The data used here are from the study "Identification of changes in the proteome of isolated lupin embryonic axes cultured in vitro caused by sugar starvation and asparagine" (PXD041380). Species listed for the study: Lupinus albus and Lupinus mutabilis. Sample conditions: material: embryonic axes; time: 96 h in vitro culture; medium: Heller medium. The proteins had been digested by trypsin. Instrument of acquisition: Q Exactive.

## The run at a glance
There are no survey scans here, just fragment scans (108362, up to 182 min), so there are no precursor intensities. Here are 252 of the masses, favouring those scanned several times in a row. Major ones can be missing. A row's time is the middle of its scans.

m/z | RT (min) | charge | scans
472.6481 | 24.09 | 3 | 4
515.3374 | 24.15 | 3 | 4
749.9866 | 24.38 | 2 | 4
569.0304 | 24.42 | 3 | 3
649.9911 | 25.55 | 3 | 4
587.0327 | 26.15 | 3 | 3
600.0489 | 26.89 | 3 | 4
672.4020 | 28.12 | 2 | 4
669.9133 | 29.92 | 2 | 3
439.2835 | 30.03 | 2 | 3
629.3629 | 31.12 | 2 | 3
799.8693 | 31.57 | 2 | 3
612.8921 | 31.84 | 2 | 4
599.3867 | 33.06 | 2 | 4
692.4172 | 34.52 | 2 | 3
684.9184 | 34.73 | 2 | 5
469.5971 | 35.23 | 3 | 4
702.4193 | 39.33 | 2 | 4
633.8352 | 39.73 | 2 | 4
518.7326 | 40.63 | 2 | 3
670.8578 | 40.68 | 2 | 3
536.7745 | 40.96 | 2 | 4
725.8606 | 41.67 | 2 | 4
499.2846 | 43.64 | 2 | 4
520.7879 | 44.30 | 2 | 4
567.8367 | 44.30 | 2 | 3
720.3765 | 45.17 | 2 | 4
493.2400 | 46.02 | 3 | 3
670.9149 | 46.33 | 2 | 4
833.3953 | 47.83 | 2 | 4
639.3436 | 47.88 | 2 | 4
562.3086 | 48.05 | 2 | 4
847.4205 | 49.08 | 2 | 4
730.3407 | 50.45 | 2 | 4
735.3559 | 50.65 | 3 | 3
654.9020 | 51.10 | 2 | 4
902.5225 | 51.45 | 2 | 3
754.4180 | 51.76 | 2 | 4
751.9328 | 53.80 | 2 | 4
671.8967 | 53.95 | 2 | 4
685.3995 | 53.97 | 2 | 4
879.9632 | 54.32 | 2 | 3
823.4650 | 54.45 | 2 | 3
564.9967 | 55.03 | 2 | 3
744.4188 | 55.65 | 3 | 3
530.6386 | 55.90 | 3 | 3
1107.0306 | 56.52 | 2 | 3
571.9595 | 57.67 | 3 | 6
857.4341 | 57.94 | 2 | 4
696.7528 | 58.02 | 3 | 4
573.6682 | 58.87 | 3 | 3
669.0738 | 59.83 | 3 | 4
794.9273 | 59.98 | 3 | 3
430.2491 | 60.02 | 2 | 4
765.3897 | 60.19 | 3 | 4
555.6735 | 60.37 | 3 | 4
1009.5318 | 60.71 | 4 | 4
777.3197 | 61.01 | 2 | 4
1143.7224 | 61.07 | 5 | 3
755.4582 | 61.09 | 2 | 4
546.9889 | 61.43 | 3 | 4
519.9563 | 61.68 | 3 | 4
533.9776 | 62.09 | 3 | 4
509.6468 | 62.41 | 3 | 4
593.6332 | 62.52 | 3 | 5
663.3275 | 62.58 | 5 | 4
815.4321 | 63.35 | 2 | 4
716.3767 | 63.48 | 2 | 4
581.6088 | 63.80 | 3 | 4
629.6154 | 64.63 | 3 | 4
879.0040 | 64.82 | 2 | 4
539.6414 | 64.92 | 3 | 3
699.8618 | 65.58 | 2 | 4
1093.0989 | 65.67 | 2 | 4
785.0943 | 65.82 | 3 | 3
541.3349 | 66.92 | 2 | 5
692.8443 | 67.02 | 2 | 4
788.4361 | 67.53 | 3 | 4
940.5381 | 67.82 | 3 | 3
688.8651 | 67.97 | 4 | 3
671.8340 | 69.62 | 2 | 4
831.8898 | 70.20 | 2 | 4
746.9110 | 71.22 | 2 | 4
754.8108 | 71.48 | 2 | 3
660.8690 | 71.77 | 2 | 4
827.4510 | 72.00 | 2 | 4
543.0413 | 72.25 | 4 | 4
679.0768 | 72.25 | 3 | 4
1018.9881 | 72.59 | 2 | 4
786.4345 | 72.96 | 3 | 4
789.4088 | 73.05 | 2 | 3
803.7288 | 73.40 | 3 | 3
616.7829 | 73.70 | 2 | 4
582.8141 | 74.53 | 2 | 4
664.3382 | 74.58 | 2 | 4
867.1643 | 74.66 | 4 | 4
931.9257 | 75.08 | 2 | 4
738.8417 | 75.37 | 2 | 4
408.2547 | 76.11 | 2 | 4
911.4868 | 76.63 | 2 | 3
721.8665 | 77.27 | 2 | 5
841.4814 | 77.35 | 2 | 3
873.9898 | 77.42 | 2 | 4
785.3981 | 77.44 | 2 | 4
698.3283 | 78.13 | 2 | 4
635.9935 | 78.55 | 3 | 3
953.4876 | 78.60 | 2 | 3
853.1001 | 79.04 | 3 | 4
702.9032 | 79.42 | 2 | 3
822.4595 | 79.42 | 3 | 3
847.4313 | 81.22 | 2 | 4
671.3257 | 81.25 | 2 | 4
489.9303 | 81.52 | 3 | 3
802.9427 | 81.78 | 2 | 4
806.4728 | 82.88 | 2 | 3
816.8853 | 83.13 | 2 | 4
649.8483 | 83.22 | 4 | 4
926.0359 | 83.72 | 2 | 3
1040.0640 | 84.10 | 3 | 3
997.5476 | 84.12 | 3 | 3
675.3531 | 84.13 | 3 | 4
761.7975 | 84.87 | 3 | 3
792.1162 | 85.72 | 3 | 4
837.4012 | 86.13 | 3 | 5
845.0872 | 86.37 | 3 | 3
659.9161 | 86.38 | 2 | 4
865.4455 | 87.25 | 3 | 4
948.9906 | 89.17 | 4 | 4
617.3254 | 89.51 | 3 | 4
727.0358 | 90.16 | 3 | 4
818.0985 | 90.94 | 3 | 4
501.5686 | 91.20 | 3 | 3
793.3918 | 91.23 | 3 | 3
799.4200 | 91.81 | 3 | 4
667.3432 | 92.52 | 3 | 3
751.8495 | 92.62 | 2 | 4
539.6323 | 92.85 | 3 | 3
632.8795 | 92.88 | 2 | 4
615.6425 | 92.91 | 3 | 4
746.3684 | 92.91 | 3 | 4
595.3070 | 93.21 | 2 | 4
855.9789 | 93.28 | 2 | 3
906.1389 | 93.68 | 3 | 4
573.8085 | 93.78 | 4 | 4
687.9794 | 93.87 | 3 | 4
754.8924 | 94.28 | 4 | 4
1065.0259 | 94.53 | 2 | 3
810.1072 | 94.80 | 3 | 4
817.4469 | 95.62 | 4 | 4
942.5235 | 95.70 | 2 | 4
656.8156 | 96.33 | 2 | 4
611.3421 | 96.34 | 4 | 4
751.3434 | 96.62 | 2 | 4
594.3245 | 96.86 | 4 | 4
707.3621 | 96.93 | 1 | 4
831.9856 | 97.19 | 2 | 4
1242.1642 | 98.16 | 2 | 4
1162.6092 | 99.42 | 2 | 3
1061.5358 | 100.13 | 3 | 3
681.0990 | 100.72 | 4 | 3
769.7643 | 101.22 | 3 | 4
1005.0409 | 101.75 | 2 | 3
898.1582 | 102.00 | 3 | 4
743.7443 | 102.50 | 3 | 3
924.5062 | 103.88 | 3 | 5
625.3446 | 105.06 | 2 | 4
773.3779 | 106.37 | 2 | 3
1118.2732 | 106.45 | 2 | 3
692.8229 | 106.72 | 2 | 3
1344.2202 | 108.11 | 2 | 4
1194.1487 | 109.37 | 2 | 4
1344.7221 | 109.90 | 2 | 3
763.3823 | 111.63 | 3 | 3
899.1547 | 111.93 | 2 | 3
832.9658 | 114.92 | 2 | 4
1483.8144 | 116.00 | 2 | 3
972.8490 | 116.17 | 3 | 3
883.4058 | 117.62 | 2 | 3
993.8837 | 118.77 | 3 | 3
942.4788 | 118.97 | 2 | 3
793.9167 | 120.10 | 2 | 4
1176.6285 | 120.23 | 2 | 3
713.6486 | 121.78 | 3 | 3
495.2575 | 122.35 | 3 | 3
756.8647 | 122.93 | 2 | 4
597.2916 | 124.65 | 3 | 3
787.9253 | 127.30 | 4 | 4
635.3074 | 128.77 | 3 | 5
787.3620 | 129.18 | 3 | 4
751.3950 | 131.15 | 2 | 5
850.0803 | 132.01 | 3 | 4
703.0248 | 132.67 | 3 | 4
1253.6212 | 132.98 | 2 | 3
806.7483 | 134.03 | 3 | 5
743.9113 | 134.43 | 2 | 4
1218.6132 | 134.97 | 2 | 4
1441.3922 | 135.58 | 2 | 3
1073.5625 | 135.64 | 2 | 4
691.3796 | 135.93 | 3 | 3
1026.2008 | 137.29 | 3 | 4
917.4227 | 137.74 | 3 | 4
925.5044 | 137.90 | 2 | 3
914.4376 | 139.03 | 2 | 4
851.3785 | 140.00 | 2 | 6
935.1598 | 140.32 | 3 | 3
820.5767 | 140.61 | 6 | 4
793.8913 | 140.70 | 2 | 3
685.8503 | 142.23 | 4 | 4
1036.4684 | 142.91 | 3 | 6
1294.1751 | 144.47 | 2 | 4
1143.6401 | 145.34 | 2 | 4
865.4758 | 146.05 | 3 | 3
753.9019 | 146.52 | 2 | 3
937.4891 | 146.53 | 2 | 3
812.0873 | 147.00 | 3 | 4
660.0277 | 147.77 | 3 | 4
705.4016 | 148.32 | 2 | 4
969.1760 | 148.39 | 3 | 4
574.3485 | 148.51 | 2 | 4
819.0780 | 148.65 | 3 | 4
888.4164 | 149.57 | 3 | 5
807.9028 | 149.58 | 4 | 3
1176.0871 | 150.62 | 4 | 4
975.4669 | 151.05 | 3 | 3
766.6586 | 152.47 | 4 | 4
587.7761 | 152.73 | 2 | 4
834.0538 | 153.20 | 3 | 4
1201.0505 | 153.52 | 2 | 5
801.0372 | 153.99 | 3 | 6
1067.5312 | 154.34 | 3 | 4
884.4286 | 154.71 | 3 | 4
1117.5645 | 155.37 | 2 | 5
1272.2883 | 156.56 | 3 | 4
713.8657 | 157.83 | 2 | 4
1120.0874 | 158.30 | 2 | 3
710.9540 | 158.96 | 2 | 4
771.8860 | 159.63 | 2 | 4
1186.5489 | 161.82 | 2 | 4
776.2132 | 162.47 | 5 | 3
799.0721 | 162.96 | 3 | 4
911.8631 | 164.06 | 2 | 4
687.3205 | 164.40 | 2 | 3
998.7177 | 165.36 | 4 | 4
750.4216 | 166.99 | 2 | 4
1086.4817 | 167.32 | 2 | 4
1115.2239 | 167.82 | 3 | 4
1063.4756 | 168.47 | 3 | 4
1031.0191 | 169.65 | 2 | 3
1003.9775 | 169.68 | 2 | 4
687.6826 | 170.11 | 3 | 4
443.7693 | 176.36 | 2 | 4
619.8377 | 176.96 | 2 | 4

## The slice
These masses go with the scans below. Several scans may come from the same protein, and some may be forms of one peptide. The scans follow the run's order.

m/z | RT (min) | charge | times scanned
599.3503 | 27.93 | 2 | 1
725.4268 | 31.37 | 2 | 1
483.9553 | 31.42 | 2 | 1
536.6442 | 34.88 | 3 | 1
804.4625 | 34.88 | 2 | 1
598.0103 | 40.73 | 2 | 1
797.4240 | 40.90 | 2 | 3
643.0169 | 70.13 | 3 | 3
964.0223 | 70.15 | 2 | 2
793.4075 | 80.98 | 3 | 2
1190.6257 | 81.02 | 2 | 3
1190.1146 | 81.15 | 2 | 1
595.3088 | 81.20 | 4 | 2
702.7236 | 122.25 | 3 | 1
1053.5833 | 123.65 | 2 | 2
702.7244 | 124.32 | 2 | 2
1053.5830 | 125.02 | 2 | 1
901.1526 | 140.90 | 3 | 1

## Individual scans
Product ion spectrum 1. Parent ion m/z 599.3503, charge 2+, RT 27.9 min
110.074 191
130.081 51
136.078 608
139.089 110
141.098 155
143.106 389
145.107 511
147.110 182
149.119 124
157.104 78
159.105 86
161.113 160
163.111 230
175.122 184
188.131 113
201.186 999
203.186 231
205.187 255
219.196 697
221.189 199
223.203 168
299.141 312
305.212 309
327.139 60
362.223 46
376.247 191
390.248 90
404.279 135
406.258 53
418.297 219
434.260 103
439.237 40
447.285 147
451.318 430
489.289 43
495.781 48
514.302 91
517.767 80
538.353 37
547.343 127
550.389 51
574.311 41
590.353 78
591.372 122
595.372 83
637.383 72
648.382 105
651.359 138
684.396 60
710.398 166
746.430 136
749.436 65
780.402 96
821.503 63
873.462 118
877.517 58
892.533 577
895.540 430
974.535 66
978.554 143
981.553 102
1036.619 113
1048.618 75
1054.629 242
Peptide matches: {"(+304.21)-LEHPLER": 0.50}
Interpreted peaks: {"tag ion": 305.21, "b1": 418.30, "imm(H)": 110.07, "y1": 175.12, "y5": 651.36, "b2": 547.34, "y6": 780.40, "y4": 514.30, "prec-H2O²⁺": 590.35, "b3": 684.40}

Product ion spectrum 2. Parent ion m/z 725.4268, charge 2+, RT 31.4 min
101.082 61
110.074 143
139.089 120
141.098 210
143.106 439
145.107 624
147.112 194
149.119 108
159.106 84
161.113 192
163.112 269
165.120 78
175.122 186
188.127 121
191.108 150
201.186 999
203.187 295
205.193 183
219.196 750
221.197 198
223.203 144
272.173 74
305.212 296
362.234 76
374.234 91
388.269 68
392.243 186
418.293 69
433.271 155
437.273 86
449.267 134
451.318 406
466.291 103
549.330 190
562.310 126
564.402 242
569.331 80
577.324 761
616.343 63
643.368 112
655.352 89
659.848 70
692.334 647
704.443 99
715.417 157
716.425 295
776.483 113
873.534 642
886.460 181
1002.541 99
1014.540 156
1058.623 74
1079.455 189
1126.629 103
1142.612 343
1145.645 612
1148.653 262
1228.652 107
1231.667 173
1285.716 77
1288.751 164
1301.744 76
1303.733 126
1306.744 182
Peptide matches: {"(+304.21)-SGQPPDLK(+304.21)": 0.99}
Interpreted peaks: {"b3": 577.32, "y5": 873.53, "y1": 451.32, "tag ion": 305.21, "prec-H2O²⁺": 716.43, "y2": 564.40, "a3": 549.33, "b1": 392.24, "b6": 886.46, "b2": 449.27, "y4": 776.48, "y5²⁺": 437.27, "y7": 1058.62}

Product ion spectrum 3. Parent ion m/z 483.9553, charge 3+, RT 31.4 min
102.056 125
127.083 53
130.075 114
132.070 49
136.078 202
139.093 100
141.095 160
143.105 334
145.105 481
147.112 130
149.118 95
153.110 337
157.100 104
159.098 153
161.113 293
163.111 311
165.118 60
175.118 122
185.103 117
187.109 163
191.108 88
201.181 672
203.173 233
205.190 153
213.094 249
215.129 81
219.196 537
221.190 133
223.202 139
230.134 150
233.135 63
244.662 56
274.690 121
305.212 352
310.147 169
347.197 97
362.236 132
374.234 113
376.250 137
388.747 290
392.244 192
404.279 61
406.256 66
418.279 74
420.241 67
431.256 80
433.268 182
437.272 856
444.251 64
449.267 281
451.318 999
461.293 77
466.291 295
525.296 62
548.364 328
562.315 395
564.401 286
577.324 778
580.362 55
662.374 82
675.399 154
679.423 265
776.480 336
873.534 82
Same neutral mass as scan 2, in a different charge state and at about the same time. Shared peaks include that scan's b1, b2, b3, y1, y2, y4, y5 and y5²⁺.
Peptide matches: {"(+304.21)-SGQPPDLK(+304.21)": 0.99}
Interpreted peaks: {"y1": 451.32, "y5²⁺": 437.27, "b3": 577.32, "tag ion": 305.21, "y4": 776.48, "y4²⁺": 388.75, "y2": 564.40, "b2": 449.27, "y3": 679.42, "b1": 392.24, "y5": 873.53, "b2-H2O": 431.26}

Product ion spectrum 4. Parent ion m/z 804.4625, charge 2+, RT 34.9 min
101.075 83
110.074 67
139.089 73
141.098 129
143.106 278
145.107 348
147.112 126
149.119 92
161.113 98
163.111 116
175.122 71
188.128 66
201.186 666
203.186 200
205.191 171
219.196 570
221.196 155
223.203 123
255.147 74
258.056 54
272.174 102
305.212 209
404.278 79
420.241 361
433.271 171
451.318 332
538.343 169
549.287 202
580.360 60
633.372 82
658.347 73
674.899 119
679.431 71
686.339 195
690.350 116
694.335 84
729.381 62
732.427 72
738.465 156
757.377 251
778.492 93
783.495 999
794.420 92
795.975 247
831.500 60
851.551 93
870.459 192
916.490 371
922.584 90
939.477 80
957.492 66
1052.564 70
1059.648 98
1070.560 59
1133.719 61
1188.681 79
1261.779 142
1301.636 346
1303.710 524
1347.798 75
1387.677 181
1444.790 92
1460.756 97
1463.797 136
Peptide matches: {"(+304.21)-DEHAISISK(+304.21)": 0.99}
Interpreted peaks: {"b1": 420.24, "y1": 451.32, "b4": 757.38, "tag ion": 305.21, "b2": 549.29, "b3": 686.34, "b5": 870.46, "y2": 538.34, "y4": 738.47, "y7": 1059.65, "y5": 851.55, "y6": 922.58, "b6-H2O": 939.48, "y8": 1188.68, "a3": 658.35, "b7-H2O": 1052.56, "b6": 957.49, "a4": 729.38}

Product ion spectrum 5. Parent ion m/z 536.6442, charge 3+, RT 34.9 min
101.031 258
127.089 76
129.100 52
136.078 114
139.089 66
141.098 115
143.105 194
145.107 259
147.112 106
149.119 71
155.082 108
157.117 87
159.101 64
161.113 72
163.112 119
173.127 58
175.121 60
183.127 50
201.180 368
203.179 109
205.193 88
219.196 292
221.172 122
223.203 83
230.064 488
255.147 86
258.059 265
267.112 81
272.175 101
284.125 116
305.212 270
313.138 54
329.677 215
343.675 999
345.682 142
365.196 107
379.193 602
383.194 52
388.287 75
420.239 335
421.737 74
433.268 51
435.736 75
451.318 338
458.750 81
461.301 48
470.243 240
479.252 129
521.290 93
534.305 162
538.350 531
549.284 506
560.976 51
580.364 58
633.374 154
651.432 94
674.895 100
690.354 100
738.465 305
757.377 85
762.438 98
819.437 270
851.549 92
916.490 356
Same neutral mass as scan 4, in a different charge state and at about the same time. The peaks in common include scan 4's b1, b2, b4, y1, y2, y4 and y5.
Peptide matches: {"(+304.21)-DEHAISISK(+304.21)": 0.99}
Interpreted peaks: {"b3²⁺": 343.68, "b4²⁺": 379.19, "y2": 538.35, "b2": 549.28, "y1": 451.32, "b1": 420.24, "y4": 738.47, "tag ion": 305.21, "b6-H2O²⁺": 470.24, "b6²⁺": 479.25, "y3": 651.43, "a2": 521.29, "y5": 851.55, "b4": 757.38, "b5²⁺": 435.74}

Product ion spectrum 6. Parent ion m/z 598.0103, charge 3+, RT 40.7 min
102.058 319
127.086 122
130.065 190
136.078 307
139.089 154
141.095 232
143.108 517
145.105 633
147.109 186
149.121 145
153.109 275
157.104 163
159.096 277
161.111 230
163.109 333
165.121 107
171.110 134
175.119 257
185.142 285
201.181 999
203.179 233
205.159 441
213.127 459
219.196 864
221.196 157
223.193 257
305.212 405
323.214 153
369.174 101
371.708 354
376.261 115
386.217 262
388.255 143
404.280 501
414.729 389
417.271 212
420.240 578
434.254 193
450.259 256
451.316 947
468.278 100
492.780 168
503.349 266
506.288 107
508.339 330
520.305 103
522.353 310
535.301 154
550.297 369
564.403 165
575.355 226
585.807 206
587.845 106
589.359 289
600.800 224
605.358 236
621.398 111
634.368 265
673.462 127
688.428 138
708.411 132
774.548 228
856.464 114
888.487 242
Peptide matches: {"(+304.21)-NSVHLEDAVAK(+304.21) via the M+1 peak": 0.99}
Interpreted peaks: {"y1": 451.32, "tag ion": 305.21, "b7²⁺": 550.30, "b4²⁺": 371.71, "y2": 522.35, "y9-H2O²⁺": 634.37, "b3": 605.36, "b8²⁺": 585.81, "b6²⁺": 492.78, "b2": 506.29}

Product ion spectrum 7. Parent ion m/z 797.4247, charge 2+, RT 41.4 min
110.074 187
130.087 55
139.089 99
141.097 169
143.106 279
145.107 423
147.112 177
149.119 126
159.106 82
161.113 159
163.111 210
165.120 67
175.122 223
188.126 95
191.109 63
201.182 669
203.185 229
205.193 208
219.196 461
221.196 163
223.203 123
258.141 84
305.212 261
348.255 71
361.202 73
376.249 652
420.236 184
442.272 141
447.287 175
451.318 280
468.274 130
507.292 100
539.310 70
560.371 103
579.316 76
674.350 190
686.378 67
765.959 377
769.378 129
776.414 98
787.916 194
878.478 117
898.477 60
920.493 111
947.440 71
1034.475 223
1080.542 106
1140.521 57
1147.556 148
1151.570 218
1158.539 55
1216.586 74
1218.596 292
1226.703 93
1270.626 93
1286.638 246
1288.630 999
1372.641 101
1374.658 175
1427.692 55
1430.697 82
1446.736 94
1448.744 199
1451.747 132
Peptide matches: {"(+304.21)-AALSGSEPSDSIR": 0.85}
Interpreted peaks: {"b11-H2O": 1288.63, "b1": 376.25, "y12": 1218.60, "tag ion": 305.21, "y1": 175.12, "y10": 1034.48, "y6": 674.35, "b2": 447.29, "y11": 1147.56, "b7": 920.49, "b3": 560.37, "a1": 348.26, "y9": 947.44}

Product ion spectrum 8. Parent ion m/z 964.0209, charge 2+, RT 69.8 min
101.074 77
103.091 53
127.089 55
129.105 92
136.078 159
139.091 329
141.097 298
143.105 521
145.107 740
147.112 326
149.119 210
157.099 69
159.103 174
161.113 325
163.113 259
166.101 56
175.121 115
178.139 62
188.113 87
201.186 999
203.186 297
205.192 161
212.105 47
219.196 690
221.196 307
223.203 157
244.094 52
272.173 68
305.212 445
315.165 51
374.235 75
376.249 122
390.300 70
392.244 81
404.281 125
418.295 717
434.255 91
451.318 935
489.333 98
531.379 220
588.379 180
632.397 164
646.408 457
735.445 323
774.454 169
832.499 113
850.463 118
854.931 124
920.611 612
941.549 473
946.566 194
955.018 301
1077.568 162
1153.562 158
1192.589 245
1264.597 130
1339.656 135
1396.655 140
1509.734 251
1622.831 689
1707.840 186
Peptide matches: {"(+304.21)-LLDQTSDDFHK(+304.21)": 0.99}
Interpreted peaks: {"y1": 451.32, "b1": 418.30, "b3": 646.41, "tag ion": 305.21, "y3": 735.45, "prec-H2O²⁺": 955.02, "y10": 1509.73, "b8": 1192.59, "b2": 531.38, "y2": 588.38, "b4": 774.45, "b7": 1077.57, "y7": 1153.56, "y9": 1396.66, "b9": 1339.66, "y8-NH3": 1264.60, "y4": 850.46, "a1": 390.30}

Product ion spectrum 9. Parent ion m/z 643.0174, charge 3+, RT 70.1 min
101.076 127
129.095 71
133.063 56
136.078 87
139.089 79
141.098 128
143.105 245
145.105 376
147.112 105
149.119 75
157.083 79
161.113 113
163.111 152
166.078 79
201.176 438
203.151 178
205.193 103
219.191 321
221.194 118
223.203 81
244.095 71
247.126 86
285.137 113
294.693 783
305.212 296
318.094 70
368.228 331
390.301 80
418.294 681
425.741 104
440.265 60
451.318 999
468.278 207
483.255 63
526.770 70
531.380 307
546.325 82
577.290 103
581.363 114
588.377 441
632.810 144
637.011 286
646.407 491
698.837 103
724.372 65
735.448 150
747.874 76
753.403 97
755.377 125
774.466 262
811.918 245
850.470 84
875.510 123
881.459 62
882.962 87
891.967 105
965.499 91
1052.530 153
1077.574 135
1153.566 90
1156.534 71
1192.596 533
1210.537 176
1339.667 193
Same neutral mass as scan 8, at another charge and at about the same time. Recurring here: that scan's b7, b8, b9, y1, y2, y3, y4 and y7.
Peptide matches: {"(+304.21)-LLDQTSDDFHK(+304.21)": 0.99}
Interpreted peaks: {"y1": 451.32, "y2²⁺": 294.69, "b1": 418.29, "b8": 1192.60, "b3": 646.41, "y2": 588.38, "y3²⁺": 368.23, "b2": 531.38, "tag ion": 305.21, "prec-H2O³⁺": 637.01, "b4": 774.47, "b9": 1339.67, "y6": 1052.53, "y3": 735.45, "y8-NH3²⁺": 632.81, "b7": 1077.57, "y10²⁺": 755.38, "b5": 875.51, "internal-FH": 285.14, "y4²⁺": 425.74, "y7²⁺": 577.29, "y9²⁺": 698.84, "y5": 965.50, "y7": 1153.57, "y4": 850.47, "a1": 390.30, "y6²⁺": 526.77, "internal-SDD": 318.09, "y5²⁺": 483.26}

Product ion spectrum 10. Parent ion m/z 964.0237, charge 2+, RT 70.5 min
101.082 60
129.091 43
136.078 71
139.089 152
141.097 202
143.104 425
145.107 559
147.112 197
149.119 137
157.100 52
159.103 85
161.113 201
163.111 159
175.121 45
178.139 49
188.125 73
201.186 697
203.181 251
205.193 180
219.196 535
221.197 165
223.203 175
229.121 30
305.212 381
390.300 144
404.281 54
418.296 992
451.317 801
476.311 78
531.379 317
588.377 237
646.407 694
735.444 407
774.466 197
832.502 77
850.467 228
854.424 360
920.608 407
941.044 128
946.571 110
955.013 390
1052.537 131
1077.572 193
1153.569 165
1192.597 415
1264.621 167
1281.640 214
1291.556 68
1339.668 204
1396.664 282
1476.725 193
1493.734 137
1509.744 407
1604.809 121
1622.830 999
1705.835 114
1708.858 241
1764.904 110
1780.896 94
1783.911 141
The same neutral mass as scan 9, in a different charge state and at about the same time. The peaks in common include scan 9's b8, b9, y1, y2, y3, y4, y6 and y7.
Peptide matches: {"(+304.21)-LLDQTSDDFHK(+304.21)": 0.99}
Interpreted peaks: {"b1": 418.30, "y1": 451.32, "b3": 646.41, "b8": 1192.60, "y3": 735.44, "y10": 1509.74, "prec-H2O²⁺": 955.01, "tag ion": 305.21, "b2": 531.38, "y9": 1396.66, "y2": 588.38, "y4": 850.47, "y8": 1281.64, "b9": 1339.67, "b4": 774.47, "b10": 1476.73, "b7": 1077.57, "y7": 1153.57, "a1": 390.30, "y6": 1052.54}

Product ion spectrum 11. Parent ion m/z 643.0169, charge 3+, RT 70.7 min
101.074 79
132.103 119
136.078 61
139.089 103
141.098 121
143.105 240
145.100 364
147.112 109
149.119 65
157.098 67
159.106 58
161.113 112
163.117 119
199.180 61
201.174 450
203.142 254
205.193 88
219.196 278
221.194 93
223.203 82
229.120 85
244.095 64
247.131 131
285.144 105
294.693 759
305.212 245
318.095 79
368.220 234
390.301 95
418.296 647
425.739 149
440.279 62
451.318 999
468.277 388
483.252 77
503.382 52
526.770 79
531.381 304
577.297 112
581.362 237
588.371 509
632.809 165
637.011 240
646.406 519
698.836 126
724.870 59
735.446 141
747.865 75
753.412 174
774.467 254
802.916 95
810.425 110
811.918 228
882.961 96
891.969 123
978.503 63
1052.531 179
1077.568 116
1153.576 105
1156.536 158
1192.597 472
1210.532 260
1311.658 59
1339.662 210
Same precursor as scan 9. Shared peaks include that scan's y3, y4²⁺, y5²⁺, y6, y6²⁺, y7, y7²⁺ and y9²⁺.
Peptide matches: {"(+304.21)-LLDQTSDDFHK(+304.21)": 0.99}
Interpreted peaks: {"y1": 451.32, "y2²⁺": 294.69, "b1": 418.30, "b3": 646.41, "y2": 588.37, "b8": 1192.60, "b2": 531.38, "b4": 774.47, "tag ion": 305.21, "prec-H2O³⁺": 637.01, "b9": 1339.66, "y6": 1052.53, "y8-NH3²⁺": 632.81, "y4²⁺": 425.74, "y3": 735.45, "y9²⁺": 698.84, "b7": 1077.57, "y7²⁺": 577.30, "y7": 1153.58, "a1": 390.30, "internal-LD": 229.12, "internal-SDD": 318.10, "y6²⁺": 526.77, "y5²⁺": 483.25, "a2": 503.38}

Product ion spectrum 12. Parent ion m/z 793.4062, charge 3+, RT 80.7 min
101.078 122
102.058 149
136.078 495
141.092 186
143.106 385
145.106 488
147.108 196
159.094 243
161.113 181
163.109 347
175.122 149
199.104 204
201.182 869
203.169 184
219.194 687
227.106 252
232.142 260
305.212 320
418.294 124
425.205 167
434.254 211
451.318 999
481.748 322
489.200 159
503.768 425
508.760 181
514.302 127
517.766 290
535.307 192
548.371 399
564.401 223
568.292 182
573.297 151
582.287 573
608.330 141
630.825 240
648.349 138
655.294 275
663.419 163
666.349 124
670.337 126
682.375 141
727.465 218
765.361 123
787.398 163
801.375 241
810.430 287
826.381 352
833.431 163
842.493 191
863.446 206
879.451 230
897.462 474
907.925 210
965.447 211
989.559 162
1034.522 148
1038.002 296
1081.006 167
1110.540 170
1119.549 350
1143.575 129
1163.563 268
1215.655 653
Peptide matches: {"(+304.21)-TEFQSHEPEFDYLK(+304.21)": 0.99}
Interpreted peaks: {"y1": 451.32, "y7": 1215.66, "b7²⁺": 582.29, "imm(Y)": 136.08, "b5": 897.46, "b11²⁺": 826.38, "tag ion": 305.21, "b6²⁺": 517.77, "b4": 810.43, "b7": 1163.56, "b5-H2O": 879.45, "y2": 564.40, "y3": 727.47, "b2": 535.31, "y4": 842.49, "b6-H2O²⁺": 508.76, "prec-H2O³⁺": 787.40, "y5": 989.56, "internal-PEFD": 489.20, "b6": 1034.52, "b3": 682.38, "y7²⁺": 608.33}

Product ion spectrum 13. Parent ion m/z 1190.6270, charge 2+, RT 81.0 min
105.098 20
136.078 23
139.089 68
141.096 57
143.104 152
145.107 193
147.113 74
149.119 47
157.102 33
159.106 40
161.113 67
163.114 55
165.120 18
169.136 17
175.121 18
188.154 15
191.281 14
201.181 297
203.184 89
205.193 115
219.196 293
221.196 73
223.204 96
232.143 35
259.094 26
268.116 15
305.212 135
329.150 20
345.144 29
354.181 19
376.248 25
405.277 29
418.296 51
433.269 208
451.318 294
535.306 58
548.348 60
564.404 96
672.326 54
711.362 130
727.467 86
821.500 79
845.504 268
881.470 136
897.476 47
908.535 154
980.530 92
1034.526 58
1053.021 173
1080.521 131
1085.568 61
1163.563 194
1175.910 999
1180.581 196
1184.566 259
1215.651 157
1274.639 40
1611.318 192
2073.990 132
Peptide matches: {"(+304.21)-TEFQSHEPEFDYLK(+304.21) via the M+2 peak": 0.90}
Interpreted peaks: {"y1": 451.32, "b7": 1163.56, "y7": 1215.65, "tag ion": 305.21, "y2": 564.40, "y3": 727.47, "b2": 535.31, "b6": 1034.53, "b5": 897.48, "imm(Y)": 136.08}

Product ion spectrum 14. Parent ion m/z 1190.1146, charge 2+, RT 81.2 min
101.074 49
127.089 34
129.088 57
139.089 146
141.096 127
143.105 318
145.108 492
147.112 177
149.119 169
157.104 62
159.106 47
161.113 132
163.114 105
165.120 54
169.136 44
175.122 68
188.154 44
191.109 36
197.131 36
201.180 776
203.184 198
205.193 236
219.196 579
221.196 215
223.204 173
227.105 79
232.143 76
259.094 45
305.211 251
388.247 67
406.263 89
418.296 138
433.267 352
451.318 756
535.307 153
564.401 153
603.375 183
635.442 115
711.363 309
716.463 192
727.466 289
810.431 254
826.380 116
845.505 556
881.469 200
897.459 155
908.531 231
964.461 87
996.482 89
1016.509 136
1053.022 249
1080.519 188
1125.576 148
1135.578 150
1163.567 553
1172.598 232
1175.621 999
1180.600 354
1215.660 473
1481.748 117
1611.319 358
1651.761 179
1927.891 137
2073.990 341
Peptide matches: {"(+304.21)-TEFQSHEPEFDYLK(+304.21) via the M+1 peak": 0.99}
Interpreted peaks: {"y1": 451.32, "b7": 1163.57, "y7": 1215.66, "prec-H2O²⁺": 1180.60, "y3": 727.47, "b4": 810.43, "tag ion": 305.21, "b11": 1651.76, "b5": 897.46, "y2": 564.40, "b2": 535.31, "b13": 1927.89, "b6-H2O": 1016.51, "y9": 1481.75, "b11²⁺": 826.38, "b1": 406.26, "b13²⁺": 964.46}

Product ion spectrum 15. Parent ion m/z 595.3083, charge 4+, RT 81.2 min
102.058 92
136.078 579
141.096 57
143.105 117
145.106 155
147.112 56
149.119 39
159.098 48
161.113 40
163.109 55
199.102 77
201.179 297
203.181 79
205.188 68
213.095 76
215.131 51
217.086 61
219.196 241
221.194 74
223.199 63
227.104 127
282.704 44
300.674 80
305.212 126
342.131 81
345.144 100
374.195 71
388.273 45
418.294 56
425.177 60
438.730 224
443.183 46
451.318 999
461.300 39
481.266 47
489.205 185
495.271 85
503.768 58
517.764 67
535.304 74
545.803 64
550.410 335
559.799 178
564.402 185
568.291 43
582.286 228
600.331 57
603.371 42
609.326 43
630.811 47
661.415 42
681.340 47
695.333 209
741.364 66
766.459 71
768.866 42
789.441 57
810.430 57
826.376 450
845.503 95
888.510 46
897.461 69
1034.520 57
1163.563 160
Same neutral mass as scan 12, in a different charge state and at about the same time. Shared peaks include scan 12's b5, b6, b6²⁺, b7, b7²⁺, b11²⁺, y1 and y2.
Peptide matches: {"(+304.21)-TEFQSHEPEFDYLK(+304.21)": 0.99}
Interpreted peaks: {"y1": 451.32, "imm(Y)": 136.08, "b11²⁺": 826.38, "b7²⁺": 582.29, "b9²⁺": 695.33, "y2": 564.40, "b7": 1163.56, "internal-EP": 227.10, "tag ion": 305.21, "b2": 535.30, "b5": 897.46, "b6²⁺": 517.76, "b6": 1034.52, "b4": 810.43, "b8²⁺": 630.81, "y2²⁺": 282.70, "b10²⁺": 768.87}

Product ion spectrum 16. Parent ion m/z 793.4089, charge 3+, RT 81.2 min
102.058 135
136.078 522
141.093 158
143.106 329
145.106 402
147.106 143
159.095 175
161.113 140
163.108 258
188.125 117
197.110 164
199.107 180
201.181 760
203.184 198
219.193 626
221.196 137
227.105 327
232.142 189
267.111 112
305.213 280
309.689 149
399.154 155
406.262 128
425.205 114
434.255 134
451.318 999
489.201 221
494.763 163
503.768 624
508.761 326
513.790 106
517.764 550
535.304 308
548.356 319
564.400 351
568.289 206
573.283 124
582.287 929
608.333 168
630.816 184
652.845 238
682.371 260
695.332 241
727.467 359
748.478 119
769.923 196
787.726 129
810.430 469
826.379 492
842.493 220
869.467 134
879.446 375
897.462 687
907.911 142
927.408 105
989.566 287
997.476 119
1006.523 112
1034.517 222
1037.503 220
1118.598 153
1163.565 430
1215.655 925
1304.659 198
Same neutral mass as scan 15, at another charge and at about the same time. Shared peaks include that scan's b6²⁺, b7, b7²⁺, b8²⁺, b9²⁺, b11²⁺, y1 and y2.
Peptide matches: {"(+304.21)-TEFQSHEPEFDYLK(+304.21)": 0.99}
Interpreted peaks: {"y1": 451.32, "b7²⁺": 582.29, "y7": 1215.66, "b5": 897.46, "b6²⁺": 517.76, "imm(Y)": 136.08, "b11²⁺": 826.38, "b4": 810.43, "b7": 1163.57, "b5-H2O": 879.45, "y3": 727.47, "y2": 564.40, "internal-EP": 227.11, "b6-H2O²⁺": 508.76, "b2": 535.30, "y5": 989.57, "tag ion": 305.21, "b3": 682.37, "b9²⁺": 695.33, "b6": 1034.52, "internal-PEFD": 489.20, "y4": 842.49, "b8²⁺": 630.82, "internal-EP-CO": 199.11, "y7²⁺": 608.33, "y6": 1118.60, "b12²⁺": 907.91, "a5": 869.47, "prec-NH3³⁺": 787.73, "b1": 406.26, "b7-H2O²⁺": 573.28, "internal-HE": 267.11, "a6": 1006.52}

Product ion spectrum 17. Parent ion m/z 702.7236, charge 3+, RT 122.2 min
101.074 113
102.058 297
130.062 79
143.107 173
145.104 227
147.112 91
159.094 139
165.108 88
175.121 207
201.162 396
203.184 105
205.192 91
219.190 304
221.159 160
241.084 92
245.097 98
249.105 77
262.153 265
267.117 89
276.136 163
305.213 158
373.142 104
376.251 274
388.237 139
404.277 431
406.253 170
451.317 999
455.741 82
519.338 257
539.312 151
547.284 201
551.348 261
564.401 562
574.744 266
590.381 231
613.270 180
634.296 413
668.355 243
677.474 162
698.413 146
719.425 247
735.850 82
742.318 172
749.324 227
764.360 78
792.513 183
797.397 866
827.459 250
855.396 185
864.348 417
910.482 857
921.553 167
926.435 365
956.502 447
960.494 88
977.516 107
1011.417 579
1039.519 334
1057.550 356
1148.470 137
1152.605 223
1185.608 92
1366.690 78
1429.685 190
Peptide matches: {"(+304.21)-AYEELFQEDLIK(+304.21)": 0.99}
Interpreted peaks: {"y1": 451.32, "b4": 797.40, "b5": 910.48, "y2": 564.40, "b6": 1057.55, "b1": 376.25, "b3": 668.36, "b9": 1429.69, "y4": 792.51, "y5": 921.55, "tag ion": 305.21, "b2": 539.31, "b7": 1185.61}
Another precursor seems to contribute: (+304.21)-VFFEEHFDDGWESR, 3+, precursor 701.99. Ions: b2 551.35, y5 634.30, b3 698.41, y6 749.32, b4 827.46, y7 864.35, b5 956.50, y8 1011.42, y9 1148.47

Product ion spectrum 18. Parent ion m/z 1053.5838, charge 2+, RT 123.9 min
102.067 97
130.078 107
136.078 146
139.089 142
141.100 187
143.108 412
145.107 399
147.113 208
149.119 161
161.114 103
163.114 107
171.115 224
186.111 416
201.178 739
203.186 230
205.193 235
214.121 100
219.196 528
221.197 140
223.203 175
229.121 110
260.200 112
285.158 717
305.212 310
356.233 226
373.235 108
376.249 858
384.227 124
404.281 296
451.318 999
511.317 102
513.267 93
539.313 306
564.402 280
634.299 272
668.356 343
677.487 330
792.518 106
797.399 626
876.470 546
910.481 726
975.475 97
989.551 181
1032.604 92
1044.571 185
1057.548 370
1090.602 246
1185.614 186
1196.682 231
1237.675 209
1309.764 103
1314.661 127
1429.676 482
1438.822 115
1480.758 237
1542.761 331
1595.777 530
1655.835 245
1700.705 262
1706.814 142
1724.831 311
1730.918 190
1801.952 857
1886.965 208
Same neutral mass as scan 17, in a different charge state, but 2 min later. The peaks in common include scan 17's b4, b5, b6, b7, b9, y1, y2 and y4.
Peptide matches: {"(+304.21)-AYEELFQEDLIK(+304.21)": 0.99}
Interpreted peaks: {"y1": 451.32, "b1": 376.25, "b5": 910.48, "b4": 797.40, "b9": 1429.68, "b6": 1057.55, "b3": 668.36, "b10": 1542.76, "y3": 677.49, "tag ion": 305.21, "b2": 539.31, "y2": 564.40, "b11": 1655.84, "y7": 1196.68, "y11": 1730.92, "b7": 1185.61, "prec-H2O²⁺": 1044.57, "imm(Y)": 136.08, "b8": 1314.66, "y9": 1438.82, "y4": 792.52, "y8": 1309.76, "a2": 511.32}

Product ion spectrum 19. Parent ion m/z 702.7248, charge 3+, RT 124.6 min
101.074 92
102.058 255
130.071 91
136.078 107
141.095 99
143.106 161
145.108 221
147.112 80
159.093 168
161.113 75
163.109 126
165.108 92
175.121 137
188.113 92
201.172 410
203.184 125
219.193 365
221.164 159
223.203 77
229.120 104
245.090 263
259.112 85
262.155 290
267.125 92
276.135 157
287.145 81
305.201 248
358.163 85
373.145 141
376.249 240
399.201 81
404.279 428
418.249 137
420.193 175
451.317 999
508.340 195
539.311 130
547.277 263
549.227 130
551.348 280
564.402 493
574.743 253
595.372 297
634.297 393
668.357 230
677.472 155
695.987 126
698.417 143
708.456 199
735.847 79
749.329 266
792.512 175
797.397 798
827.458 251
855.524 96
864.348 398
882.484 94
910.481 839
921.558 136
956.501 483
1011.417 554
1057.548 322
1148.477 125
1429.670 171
The same neutral mass as scan 18, at another charge. The peaks in common include that scan's b3, b4, b5, b6, b9, y1, y2 and y4.
Peptide matches: {"(+304.21)-AYEELFQEDLIK(+304.21)": 0.99}
Interpreted peaks: {"y1": 451.32, "b5": 910.48, "b4": 797.40, "y2": 564.40, "b6": 1057.55, "b1": 376.25, "b3": 668.36, "y4": 792.51, "b9": 1429.67, "y5": 921.56, "b2": 539.31, "a5": 882.48}
Another precursor seems to contribute: (+304.21)-VFFEEHFDDGWESR, 3+, precursor 701.99. Ions: b2 551.35, y5 634.30, b3 698.42, b4 827.46, y7 864.35, b5 956.50, y8 1011.42, y9 1148.48

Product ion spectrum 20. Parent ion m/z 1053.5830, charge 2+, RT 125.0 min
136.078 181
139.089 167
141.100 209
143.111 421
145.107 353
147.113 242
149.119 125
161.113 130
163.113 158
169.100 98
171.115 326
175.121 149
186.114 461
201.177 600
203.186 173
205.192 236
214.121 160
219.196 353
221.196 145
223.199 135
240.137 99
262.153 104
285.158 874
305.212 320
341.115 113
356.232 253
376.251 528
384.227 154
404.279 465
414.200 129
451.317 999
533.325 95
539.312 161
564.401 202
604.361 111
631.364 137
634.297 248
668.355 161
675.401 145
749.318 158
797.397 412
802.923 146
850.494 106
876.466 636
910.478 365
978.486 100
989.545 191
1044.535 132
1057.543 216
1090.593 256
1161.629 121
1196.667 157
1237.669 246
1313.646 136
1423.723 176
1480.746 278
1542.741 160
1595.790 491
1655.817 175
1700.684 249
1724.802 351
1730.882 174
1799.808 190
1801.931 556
The same neutral mass as scan 19, at another charge and at about the same time. Recurring here: that scan's b1, b2, b3, b4, b5, b6, y1 and y2.
Peptide matches: {"(+304.21)-AYEELFQEDLIK(+304.21)": 0.99}
Interpreted peaks: {"y1": 451.32, "b1": 376.25, "b4": 797.40, "b5": 910.48, "tag ion": 305.21, "b6": 1057.54, "y2": 564.40, "imm(Y)": 136.08, "b11": 1655.82, "y11": 1730.88, "b3": 668.36, "b2": 539.31, "b10": 1542.74, "y7": 1196.67}

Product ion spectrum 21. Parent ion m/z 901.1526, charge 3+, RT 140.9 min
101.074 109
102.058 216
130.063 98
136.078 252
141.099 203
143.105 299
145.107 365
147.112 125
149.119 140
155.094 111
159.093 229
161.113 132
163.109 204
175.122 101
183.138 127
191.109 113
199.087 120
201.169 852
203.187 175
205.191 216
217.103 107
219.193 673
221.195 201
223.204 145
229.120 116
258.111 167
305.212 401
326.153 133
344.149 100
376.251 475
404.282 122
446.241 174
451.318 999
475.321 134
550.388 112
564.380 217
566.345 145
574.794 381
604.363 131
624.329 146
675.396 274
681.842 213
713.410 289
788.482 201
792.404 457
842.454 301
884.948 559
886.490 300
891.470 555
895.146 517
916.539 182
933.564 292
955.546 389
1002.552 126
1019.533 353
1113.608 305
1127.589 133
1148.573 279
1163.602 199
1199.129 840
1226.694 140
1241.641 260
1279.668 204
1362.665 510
Peptide matches: {"(+304.21)-TAGEEVQEVDIISAIEFDK(+304.21)": 0.99}
Interpreted peaks: {"y1": 451.32, "b6": 891.47, "prec-H2O³⁺": 895.15, "b10": 1362.67, "b5": 792.40, "tag ion": 305.21, "y5": 955.55, "b7": 1019.53, "y7": 1113.61, "y4": 842.45, "y3": 713.41, "b8": 1148.57, "internal-AGE": 258.11, "y2": 566.35, "y8": 1226.69}

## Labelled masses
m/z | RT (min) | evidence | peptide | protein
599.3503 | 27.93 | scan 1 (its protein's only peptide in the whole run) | (+304.21)-LEHPLER (uncertain) | Autophagy-related protein (A0A6A5NNA6), if the peptide is right (rests on one peptide)
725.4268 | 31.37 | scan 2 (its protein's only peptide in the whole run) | (+304.21)-SGQPPDLK(+304.21) | Small nuclear ribonucleoprotein G (A0A6A4ND44) (rests on one peptide)
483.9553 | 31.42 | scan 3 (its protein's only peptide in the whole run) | (+304.21)-SGQPPDLK(+304.21) | Small nuclear ribonucleoprotein G (A0A6A4ND44) (rests on one peptide)
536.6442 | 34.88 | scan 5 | (+304.21)-DEHAISISK(+304.21) | Annexin (A0A6A4MY61)
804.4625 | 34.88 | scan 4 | (+304.21)-DEHAISISK(+304.21) | Annexin (A0A6A4MY61)
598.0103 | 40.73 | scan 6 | (+304.21)-NSVHLEDAVAK(+304.21) via the M+1 peak | Annexin (A0A6A4MY61)
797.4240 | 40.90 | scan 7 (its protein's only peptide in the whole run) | (+304.21)-AALSGSEPSDSIR | Pachytene checkpoint protein 2 homolog (A0A6A4NC59) (rests on one peptide)
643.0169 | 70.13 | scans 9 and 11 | (+304.21)-LLDQTSDDFHK(+304.21) | Annexin (A0A6A4MY61)
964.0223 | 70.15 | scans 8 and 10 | (+304.21)-LLDQTSDDFHK(+304.21) | Annexin (A0A6A4MY61)
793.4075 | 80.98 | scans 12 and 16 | (+304.21)-TEFQSHEPEFDYLK(+304.21) | Serine/threonine-protein phosphatase 2A 55 kDa regulatory subunit B (A0A6A4R399)
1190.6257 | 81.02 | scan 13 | (+304.21)-TEFQSHEPEFDYLK(+304.21) via the M+2 peak | Serine/threonine-protein phosphatase 2A 55 kDa regulatory subunit B (A0A6A4R399)
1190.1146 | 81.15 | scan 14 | (+304.21)-TEFQSHEPEFDYLK(+304.21) via the M+1 peak | Serine/threonine-protein phosphatase 2A 55 kDa regulatory subunit B (A0A6A4R399)
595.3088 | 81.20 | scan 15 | (+304.21)-TEFQSHEPEFDYLK(+304.21) | Serine/threonine-protein phosphatase 2A 55 kDa regulatory subunit B (A0A6A4R399)
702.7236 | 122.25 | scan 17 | (+304.21)-AYEELFQEDLIK(+304.21) | Annexin (A0A6A4MY61)
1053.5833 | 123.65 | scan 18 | (+304.21)-AYEELFQEDLIK(+304.21) | Annexin (A0A6A4MY61)
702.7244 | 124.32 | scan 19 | (+304.21)-AYEELFQEDLIK(+304.21) | Annexin (A0A6A4MY61)
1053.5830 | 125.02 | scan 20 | (+304.21)-AYEELFQEDLIK(+304.21) | Annexin (A0A6A4MY61)
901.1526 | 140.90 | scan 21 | (+304.21)-TAGEEVQEVDIISAIEFDK(+304.21) | Serine/threonine-protein phosphatase 2A 55 kDa regulatory subunit B (A0A6A4R399)

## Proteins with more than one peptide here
- Scans 4, 5, 6, 8, 9, 10, 11, 17, 18, 19 and 20: 4 peptides of Annexin (Lalb_Chr25g0282281, A0A6A4MY61, Lupinus albus). These scans cover residues 51-62, 209-217, 219-229 and 286-296 of its 314 residues.
- Scans 12, 13, 14, 15, 16 and 21: 2 peptides of Serine/threonine-protein phosphatase 2A 55 kDa regulatory subunit B (Lalb_Chr01g0013351, A0A6A4R399, Lupinus albus). These scans cover residues 32-50 and 99-112 of its 519 residues.